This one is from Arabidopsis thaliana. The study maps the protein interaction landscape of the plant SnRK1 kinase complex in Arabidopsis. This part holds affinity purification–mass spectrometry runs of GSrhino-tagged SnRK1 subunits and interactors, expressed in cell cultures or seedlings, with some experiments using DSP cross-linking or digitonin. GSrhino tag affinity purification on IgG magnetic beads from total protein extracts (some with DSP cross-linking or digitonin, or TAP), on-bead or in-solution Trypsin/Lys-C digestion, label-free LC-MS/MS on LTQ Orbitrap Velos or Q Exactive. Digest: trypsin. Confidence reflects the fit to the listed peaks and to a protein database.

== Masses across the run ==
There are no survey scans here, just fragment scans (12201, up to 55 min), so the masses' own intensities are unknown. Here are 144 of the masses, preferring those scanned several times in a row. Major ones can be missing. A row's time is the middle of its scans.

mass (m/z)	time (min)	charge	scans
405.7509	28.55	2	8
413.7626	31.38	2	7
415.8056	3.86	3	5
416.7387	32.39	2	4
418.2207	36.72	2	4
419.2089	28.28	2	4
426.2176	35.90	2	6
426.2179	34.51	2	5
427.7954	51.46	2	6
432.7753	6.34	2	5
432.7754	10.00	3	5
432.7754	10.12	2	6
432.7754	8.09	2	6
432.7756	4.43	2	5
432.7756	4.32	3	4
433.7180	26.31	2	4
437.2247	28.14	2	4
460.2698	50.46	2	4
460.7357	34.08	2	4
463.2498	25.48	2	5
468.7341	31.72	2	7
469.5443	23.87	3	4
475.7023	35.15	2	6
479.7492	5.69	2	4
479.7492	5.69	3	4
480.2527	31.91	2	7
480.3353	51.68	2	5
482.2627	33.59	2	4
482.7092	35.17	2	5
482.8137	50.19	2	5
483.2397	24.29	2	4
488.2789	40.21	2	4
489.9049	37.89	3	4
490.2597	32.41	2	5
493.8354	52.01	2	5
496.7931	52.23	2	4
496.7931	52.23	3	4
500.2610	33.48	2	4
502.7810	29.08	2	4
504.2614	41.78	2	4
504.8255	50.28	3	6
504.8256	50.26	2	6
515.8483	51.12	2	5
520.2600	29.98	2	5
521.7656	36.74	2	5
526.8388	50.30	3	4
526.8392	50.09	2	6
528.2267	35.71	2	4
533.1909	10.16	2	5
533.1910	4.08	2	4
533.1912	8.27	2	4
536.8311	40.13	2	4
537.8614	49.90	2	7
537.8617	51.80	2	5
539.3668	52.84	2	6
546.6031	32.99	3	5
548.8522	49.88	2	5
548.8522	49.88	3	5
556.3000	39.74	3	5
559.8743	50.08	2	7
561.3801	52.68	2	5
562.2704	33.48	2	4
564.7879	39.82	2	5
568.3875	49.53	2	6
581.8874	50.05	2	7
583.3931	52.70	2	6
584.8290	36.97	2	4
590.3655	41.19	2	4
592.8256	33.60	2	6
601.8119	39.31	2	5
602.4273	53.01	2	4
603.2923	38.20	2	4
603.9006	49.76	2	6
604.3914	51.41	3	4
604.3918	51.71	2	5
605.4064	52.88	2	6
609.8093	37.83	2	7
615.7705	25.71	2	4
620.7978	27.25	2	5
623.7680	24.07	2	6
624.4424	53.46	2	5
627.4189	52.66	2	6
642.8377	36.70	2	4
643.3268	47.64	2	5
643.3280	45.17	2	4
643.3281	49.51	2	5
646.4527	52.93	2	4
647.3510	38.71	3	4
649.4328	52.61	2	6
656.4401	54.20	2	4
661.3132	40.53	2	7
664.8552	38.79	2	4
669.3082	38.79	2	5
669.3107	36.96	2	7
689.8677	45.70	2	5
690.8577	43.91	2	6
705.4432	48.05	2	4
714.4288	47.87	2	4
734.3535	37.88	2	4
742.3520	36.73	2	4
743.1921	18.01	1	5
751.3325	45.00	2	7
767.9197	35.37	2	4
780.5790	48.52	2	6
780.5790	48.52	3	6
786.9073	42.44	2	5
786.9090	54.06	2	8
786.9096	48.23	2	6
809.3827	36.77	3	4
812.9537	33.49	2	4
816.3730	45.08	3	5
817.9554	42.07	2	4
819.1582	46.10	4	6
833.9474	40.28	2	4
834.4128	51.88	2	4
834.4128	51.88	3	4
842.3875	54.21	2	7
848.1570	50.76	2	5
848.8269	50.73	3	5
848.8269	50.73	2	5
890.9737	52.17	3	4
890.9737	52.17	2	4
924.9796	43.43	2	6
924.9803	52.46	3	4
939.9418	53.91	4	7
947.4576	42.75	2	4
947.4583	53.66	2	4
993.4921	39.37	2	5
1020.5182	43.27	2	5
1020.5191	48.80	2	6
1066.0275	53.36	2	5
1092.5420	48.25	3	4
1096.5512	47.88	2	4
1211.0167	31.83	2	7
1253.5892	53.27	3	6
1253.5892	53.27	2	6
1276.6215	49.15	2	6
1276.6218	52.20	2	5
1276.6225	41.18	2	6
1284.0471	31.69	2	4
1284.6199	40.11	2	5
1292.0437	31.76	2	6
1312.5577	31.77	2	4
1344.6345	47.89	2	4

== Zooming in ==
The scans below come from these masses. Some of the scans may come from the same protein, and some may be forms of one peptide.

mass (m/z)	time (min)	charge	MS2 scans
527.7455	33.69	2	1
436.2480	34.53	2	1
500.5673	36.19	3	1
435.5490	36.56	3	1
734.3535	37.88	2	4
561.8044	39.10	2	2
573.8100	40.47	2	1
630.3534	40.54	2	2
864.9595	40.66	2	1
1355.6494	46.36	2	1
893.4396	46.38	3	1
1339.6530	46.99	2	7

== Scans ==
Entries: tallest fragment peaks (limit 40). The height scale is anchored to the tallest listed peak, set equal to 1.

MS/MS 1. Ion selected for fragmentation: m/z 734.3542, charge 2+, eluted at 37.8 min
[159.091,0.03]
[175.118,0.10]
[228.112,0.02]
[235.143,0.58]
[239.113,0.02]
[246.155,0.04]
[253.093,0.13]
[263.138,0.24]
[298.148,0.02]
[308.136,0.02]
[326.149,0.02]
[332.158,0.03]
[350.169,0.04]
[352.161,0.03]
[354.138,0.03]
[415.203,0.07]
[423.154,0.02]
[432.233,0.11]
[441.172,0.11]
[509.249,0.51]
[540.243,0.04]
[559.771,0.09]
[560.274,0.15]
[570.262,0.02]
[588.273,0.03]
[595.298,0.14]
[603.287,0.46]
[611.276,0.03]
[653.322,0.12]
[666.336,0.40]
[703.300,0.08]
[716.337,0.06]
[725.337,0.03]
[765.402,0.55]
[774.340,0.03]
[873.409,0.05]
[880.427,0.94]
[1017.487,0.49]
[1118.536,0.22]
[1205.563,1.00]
Interpretation: YVSTHDVAYWAR (prob. 99%)
Protein: Alpha,alpha-trehalose-phosphate synthase [UDP-forming] 5 (TPS5, O23617)
What each peak is:
y(10) 1205.56
y(7) 880.43
a(2) 235.14
y(6) 765.40
y(8)++ 509.25
y(8) 1017.49
y(10)++ 603.29
y(5) 666.34
b(2) 263.14
y(9) 1118.54
y(4) 595.30
int(HD) 253.09
int(STHD) 441.17
y(3) 432.23
y(1) 175.12
y(9)++ 559.77
b(6) 703.30
y(3)-NH3 415.20
b(8) 873.41
b(3) 350.17
y(2) 246.16
b(5) 588.27
int(THD) 354.14
b(3)-H2O 332.16
imm W 159.09
int(HDV) 352.16
b(5)-H2O 570.26
int(TH) 239.11

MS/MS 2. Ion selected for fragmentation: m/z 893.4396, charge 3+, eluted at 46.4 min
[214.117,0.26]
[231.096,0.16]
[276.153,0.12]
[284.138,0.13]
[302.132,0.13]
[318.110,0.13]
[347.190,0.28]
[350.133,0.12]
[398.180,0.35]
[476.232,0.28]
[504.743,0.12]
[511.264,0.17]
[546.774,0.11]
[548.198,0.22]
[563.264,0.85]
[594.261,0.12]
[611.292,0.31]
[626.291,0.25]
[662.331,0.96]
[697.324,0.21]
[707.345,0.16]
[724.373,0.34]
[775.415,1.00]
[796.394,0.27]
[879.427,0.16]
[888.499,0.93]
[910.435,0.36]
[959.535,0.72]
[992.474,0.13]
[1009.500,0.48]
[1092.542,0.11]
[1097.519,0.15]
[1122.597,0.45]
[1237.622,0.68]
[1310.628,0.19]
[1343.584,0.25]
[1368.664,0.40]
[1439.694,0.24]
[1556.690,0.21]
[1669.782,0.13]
Interpretation: VNPWNIDAVTEAMDYALIVSEAEK (prob. 99%)
Protein: Alpha,alpha-trehalose-phosphate synthase [UDP-forming] 5 (TPS5, O23617)
What each peak is:
y(7) 775.42
y(6) 662.33
y(8) 888.50
y(5) 563.26
y(9) 959.54
y(11) 1237.62
b(9) 1009.50
y(10) 1122.60
y(12) 1368.66
b(8) 910.44
int(NPW) 398.18
b(6) 724.37
b(5) 611.29
y(4) 476.23
y(3) 347.19
b(2) 214.12
int(PWNID) 626.29
y(13) 1439.69
int(PWNIDA) 697.32
b(14) 1556.69
b(12) 1310.63
int(PWNI) 511.26
int(TE) 231.10
b(6)-NH3 707.35
b(9)-NH3 992.47
int(PW) 284.14
int(TEA) 302.13
y(15) 1669.78
int(AMD) 318.11
int(DYA) 350.13
b(5)-NH3 594.26
y(2) 276.15
b(10)-H2O 1092.54

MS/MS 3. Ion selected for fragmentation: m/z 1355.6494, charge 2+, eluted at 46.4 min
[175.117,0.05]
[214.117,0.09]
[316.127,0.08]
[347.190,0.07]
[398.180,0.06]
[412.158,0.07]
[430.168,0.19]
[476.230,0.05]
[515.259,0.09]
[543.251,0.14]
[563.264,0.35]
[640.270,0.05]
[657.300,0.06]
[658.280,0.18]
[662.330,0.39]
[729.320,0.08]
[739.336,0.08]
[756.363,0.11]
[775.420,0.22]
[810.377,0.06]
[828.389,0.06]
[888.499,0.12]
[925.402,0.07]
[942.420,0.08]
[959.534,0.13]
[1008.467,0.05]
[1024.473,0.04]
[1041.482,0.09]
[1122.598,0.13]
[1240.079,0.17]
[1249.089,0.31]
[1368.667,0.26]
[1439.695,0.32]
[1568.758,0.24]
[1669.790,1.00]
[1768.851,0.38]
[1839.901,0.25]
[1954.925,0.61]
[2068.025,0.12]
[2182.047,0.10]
Against scan 2, the neutral mass is about 31.99 Da heavier. The peaks in common include that scan's y(6), y(7), y(8), y(9), y(10), y(12), y(13) and y(15). Shifted by that mass: that scan's b(6) to 756.36, b(8) to 942.42, b(9) to 1041.48.
Interpretation: VNPW(+31.99)NIDAVTEAMDYALIVSEAEK (prob. 85%) / another sequence or form (prob. 15%)
Protein: Alpha,alpha-trehalose-phosphate synthase [UDP-forming] 5 (TPS5, O23617)
What each peak is:
y(15) 1669.79
y(18) 1954.93
y(6) 662.33
y(16) 1768.85
y(5) 563.26
y(13) 1439.70
y(22)++ 1249.09
y(12) 1368.67
y(17) 1839.90
y(14) 1568.76
y(7) 775.42
int(NPW(+31.99)) 430.17
int(PW(+31.99)NID) 658.28
y(22)-H2O++ 1240.08
int(PW(+31.99)NI) 543.25
y(10) 1122.60
y(9) 959.53
y(19) 2068.03
y(8) 888.50
b(6) 756.36
y(20) 2182.05
b(9) 1041.48
b(2) 214.12
int(PW(+31.99)NIDA) 729.32
int(PW(+31.99)) 316.13
b(8) 942.42
b(6)-NH3 739.34
b(8)-NH3 925.40
y(3) 347.19
y(4) 476.23
b(9)-NH3 1024.47

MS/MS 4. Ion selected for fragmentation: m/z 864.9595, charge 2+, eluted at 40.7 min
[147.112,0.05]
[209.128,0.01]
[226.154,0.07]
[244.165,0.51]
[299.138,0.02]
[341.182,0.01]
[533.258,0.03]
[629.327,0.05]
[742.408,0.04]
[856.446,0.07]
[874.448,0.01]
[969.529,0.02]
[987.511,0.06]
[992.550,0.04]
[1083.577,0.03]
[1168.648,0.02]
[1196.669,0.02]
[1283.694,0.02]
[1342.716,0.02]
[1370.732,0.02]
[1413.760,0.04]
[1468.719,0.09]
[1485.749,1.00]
Interpretation: RETIEILNNLSSDPK (prob. 99%)
Protein: Alpha,alpha-trehalose-phosphate synthase [UDP-forming] 5 (TPS5, O23617)
What each peak is:
b(13) 1485.75
y(2) 244.17
b(13)-NH3 1468.72
prec-NH3++ 856.45
y(2)-H2O 226.15
y(9) 987.51
y(1) 147.11
b(5) 629.33
b(6) 742.41
b(9) 1083.58
y(5) 533.26
b(8) 969.53
b(12) 1370.73
b(10) 1196.67
y(12) 1342.72
b(11) 1283.69
y(3)-H2O 341.18

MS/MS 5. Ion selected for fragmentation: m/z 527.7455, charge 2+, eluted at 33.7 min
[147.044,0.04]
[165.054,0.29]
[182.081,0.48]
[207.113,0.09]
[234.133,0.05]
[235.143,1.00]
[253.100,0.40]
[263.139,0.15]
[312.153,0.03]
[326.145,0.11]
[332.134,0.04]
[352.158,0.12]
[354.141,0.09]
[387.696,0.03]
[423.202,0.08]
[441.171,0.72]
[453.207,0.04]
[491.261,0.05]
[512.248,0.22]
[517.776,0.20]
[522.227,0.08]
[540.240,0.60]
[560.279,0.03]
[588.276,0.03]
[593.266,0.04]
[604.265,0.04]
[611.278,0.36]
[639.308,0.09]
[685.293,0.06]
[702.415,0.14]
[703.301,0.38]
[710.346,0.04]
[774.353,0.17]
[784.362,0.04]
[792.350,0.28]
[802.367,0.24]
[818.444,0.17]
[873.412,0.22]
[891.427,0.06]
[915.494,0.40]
Relative to scan 1, this peptide measures about 413.22 Da lighter. The peaks in common include scan 1's b(2), b(5), b(6) and b(8). Moved by the same mass: that scan's y(4) to 182.08 (y(1) here), y(8) to 604.27 (y(5) here), y(10) to 792.35 (y(7) here).
Interpretation: YVSTHDVAY (prob. 99%)
Protein: Alpha,alpha-trehalose-phosphate synthase [UDP-forming] 5 (TPS5, O23617) (or a close relative)
What each peak is:
a(2) 235.14
int(STHD) 441.17
y(1) 182.08
b(6) 703.30
y(7) 792.35
b(7) 802.37
b(8) 873.41
y(7)-H2O 774.35
b(2) 263.14
b(6)++ 352.16
int(STH) 326.15
int(THD) 354.14
b(6)-H2O 685.29
y(8) 891.43
y(5) 604.27
int(THDV) 453.21
b(7)-H2O 784.36
a(5) 560.28
b(5) 588.28

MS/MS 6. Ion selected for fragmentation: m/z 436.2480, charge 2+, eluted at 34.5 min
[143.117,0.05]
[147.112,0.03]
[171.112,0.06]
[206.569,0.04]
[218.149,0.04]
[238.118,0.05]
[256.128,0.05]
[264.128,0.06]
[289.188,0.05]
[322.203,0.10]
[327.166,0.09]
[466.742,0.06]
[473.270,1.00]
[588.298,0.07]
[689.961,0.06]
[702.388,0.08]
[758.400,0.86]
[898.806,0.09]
Interpretation: IGLDPSAAK (prob. 99%)
Protein: Alpha,alpha-trehalose-phosphate synthase [UDP-forming] 5 (TPS5, O23617)
What each peak is:
y(5) 473.27
y(8) 758.40
int(PSAA) 327.17
y(6) 588.30
b(2) 171.11
a(2) 143.12
int(PSA-H2O) 238.12
int(PSA) 256.13
y(3) 289.19
y(2) 218.15
y(1) 147.11

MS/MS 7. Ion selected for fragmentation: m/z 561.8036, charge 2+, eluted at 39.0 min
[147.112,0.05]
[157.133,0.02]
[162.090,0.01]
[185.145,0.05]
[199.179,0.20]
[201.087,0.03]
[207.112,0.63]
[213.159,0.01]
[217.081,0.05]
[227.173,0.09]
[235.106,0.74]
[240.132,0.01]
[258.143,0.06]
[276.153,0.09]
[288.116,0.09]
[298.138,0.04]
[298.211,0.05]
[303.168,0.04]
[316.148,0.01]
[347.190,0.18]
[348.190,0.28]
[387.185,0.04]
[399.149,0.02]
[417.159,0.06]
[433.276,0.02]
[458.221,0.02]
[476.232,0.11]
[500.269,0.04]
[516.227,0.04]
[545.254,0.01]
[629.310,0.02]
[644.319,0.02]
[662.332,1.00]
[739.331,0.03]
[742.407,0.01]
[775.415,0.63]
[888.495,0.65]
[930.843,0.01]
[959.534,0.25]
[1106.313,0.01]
Relative to scan 2, this peptide measures about 1555.70 Da lighter. Recurring here: that scan's y(2), y(3), y(4), y(6), y(7), y(8) and y(9).
Interpretation: YALIVSEAEK (prob. 99%)
Protein: Alpha,alpha-trehalose-phosphate synthase [UDP-forming] 5 (TPS5, O23617)
What each peak is:
y(6) 662.33
b(2) 235.11
y(8) 888.50
y(7) 775.42
a(2) 207.11
b(3) 348.19
y(9) 959.53
int(LI-CO) 199.18
y(3) 347.19
y(4) 476.23
int(SEA) 288.12
y(2) 276.15
int(LI) 227.17
y(2)-H2O 258.14
int(SEAE) 417.16
int(SE) 217.08
int(ALI) 298.21
y(1) 147.11
int(VSEA) 387.19
int(VSE-H2O) 298.14
int(EA) 201.09
y(6)-H2O 644.32
y(4)-H2O 458.22
int(IV) 213.16
y(5)-H2O 545.25
int(VSE) 316.15

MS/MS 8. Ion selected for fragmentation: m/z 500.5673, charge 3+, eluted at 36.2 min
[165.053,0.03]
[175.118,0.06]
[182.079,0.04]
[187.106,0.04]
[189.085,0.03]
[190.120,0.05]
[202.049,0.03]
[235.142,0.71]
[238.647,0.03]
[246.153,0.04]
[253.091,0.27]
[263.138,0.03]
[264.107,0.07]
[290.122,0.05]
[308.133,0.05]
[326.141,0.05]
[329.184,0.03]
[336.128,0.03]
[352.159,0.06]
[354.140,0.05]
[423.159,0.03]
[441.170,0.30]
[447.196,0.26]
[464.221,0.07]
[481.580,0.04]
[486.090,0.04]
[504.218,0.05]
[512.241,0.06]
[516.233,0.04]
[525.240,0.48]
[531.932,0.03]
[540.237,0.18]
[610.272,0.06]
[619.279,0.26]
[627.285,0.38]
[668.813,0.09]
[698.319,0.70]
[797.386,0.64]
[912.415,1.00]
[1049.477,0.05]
Relative to scan 1, the neutral mass is about 31.99 Da heavier. Shared peaks include that scan's b(2), y(1) and y(2). Moved by the same mass: that scan's y(3) to 464.22, y(4) to 627.29, y(5) to 698.32, y(6) to 797.39, y(7) to 912.42.
Interpretation: YVSTHDVAYW(+31.99)AR (prob. 90%)
Protein: Alpha,alpha-trehalose-phosphate synthase [UDP-forming] 5 (TPS5, O23617)
What each peak is:
y(7) 912.42
a(2) 235.14
y(5) 698.32
y(6) 797.39
y(8)++ 525.24
y(4) 627.29
int(STHD) 441.17
int(HD) 253.09
y(3)-NH3 447.20
y(10)++ 619.28
y(11)++ 668.81
y(3) 464.22
b(6)++ 352.16
y(1) 175.12
y(10)-H2O++ 610.27
int(STH-H2O) 308.13
y(8) 1049.48
int(THD) 354.14
int(STH) 326.14
int(VS) 187.11
y(8)-H2O++ 516.23
y(2) 246.15
b(2) 263.14
int(THD-H2O) 336.13
int(ST) 189.09

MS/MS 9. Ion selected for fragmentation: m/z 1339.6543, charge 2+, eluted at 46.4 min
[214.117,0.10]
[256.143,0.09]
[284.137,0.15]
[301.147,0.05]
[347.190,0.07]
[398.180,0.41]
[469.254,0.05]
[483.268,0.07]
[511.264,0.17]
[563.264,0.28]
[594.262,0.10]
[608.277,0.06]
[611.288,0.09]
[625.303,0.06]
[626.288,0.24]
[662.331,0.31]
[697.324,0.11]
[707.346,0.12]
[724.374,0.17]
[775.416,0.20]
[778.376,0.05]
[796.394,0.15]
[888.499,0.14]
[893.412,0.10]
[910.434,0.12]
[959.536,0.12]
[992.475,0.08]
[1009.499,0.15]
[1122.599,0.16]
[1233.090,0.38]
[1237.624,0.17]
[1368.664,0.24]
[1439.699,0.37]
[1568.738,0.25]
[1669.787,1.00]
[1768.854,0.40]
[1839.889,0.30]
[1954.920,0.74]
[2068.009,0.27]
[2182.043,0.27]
The same neutral mass as scan 2, in a different charge state and at about the same time. The peaks in common include scan 2's y(7), y(8), y(9), y(10), y(11), y(12), y(13) and y(15).
Interpretation: VNPWNIDAVTEAMDYALIVSEAEK (prob. 99%)
Protein: Alpha,alpha-trehalose-phosphate synthase [UDP-forming] 5 (TPS5, O23617)
What each peak is:
y(15) 1669.79
y(18) 1954.92
int(NPW) 398.18
y(16) 1768.85
y(22)++ 1233.09
y(13) 1439.70
y(6) 662.33
y(17) 1839.89
y(5) 563.26
y(20) 2182.04
y(19) 2068.01
y(14) 1568.74
y(12) 1368.66
int(PWNID) 626.29
y(7) 775.42
int(PWNI) 511.26
y(11) 1237.62
b(6) 724.37
y(10) 1122.60
int(PW) 284.14
b(9) 1009.50
y(8) 888.50
b(6)-NH3 707.35
y(9) 959.54
b(8) 910.43
int(PWNIDA) 697.32
b(5)-NH3 594.26
b(2) 214.12
b(8)-NH3 893.41
int(PW-CO) 256.14
b(5) 611.29
b(9)-NH3 992.48
y(3) 347.19

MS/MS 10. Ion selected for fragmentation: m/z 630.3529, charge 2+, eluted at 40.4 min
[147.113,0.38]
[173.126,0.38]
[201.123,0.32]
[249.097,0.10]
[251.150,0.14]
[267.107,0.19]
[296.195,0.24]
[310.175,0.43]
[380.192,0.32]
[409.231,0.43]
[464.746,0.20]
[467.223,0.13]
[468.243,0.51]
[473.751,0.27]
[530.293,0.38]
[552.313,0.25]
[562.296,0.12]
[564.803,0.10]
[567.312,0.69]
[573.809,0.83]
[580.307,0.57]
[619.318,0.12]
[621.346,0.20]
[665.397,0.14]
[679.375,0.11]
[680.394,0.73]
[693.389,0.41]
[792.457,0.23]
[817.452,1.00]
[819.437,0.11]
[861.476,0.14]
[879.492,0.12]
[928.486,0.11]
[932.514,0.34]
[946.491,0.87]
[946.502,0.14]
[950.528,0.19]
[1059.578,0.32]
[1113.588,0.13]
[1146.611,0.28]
Interpretation: LSIEHIVSAYK (prob. 99%)
Protein: Alpha,alpha-trehalose-phosphate synthase [UDP-forming] 5 (TPS5, O23617)
What each peak is:
y(7) 817.45
y(10)++ 573.81
y(6) 680.39
y(5) 567.31
b(5) 580.31
y(4) 468.24
y(7)++ 409.23
y(2) 310.18
b(6) 693.39
y(9)++ 530.29
a(2) 173.13
y(1) 147.11
b(9)-H2O 932.51
int(IEH) 380.19
b(2) 201.12
y(9) 1059.58
y(10) 1146.61
y(8)++ 473.75
a(5) 552.31
b(3)-H2O 296.20
b(7) 792.46
prec-H2O++ 621.35
y(8)-H2O++ 464.75
int(EH) 267.11
b(9) 950.53
b(8)-H2O 861.48
int(HI) 251.15
a(6) 665.40
y(8) 946.50
int(SIEH) 467.22
b(10) 1113.59
b(8) 879.49
b(5)-H2O 562.30
y(8)-H2O 928.49
int(EH-H2O) 249.10
y(10)-H2O++ 564.80

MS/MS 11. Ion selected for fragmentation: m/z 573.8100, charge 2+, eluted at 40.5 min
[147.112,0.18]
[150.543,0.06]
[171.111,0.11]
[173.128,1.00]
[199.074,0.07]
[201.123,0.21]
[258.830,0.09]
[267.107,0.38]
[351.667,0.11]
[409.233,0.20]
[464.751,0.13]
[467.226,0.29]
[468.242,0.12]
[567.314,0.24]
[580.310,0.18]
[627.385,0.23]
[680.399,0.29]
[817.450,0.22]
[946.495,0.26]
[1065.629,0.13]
Compared with scan 10, this peptide measures about 113.09 Da lighter. The peaks in common include scan 10's y(1), y(4), y(5), y(6), y(7), y(7)++ and y(8). Moved by the same mass: that scan's b(5) to 467.23 (b(4) here), b(6) to 580.31 (b(5) here).
Interpretation: SIEHIVSAYK (prob. 99%)
Protein: Alpha,alpha-trehalose-phosphate synthase [UDP-forming] 5 (TPS5, O23617)
What each peak is:
a(2) 173.13
int(EH) 267.11
y(6) 680.40
b(4) 467.23
y(8) 946.50
y(5) 567.31
y(7) 817.45
b(2) 201.12
y(7)++ 409.23
b(5) 580.31
y(1) 147.11
y(8)-H2O++ 464.75
y(4) 468.24

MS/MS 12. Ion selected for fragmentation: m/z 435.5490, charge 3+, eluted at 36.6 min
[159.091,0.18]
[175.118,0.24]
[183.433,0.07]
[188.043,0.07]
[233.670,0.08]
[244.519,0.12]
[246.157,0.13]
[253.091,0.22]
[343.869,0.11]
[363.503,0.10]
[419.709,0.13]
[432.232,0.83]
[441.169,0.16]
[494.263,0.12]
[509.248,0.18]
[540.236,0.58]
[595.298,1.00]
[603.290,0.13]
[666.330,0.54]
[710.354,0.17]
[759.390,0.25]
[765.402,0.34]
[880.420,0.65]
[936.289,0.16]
Relative to scan 1, the neutral mass is about 163.07 Da lighter. Recurring here: that scan's y(2), y(3), y(4), y(5), y(6), y(7), y(8)++ and y(10)++. Shifted by that mass: scan 1's b(6) to 540.24 (b(5) here), b(8) to 710.35 (b(7) here).
Interpretation: VSTHDVAYWAR (prob. 99%)
Protein: Alpha,alpha-trehalose-phosphate synthase [UDP-forming] 5 (TPS5, O23617)
What each peak is:
y(4) 595.30
y(3) 432.23
y(7) 880.42
b(5) 540.24
y(5) 666.33
y(6) 765.40
y(1) 175.12
int(HD) 253.09
y(8)++ 509.25
imm W 159.09
b(7) 710.35
int(STHD) 441.17
y(10)++ 603.29
y(2) 246.16

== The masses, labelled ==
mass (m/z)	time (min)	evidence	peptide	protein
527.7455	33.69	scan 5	YVSTHDVAY	TPS5 (or a close relative)
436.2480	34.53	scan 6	IGLDPSAAK	TPS5
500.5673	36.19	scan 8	YVSTHDVAYW(+31.99)AR	TPS5
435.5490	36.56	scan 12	VSTHDVAYWAR	TPS5
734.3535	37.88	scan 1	YVSTHDVAYWAR	TPS5
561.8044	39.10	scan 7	YALIVSEAEK	TPS5
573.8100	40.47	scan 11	SIEHIVSAYK	TPS5
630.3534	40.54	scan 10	LSIEHIVSAYK	TPS5
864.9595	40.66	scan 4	RETIEILNNLSSDPK	TPS5
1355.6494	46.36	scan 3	VNPW(+31.99)NIDAVTEAMDYALIVSEAEK	TPS5
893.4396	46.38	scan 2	VNPWNIDAVTEAMDYALIVSEAEK	TPS5
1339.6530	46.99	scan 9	VNPWNIDAVTEAMDYALIVSEAEK	TPS5

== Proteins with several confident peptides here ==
- Scans 1, 2, 3, 4, 5, 6, 7, 8, 9, 10, 11 and 12: 9 peptides of Alpha,alpha-trehalose-phosphate synthase [UDP-forming] 5 (TPS5, O23617). These scans cover residues 464-472, 494-517, 527-538, 577-587 and 614-628 of its 862 residues. 1 of the peptides could also come from a close relative.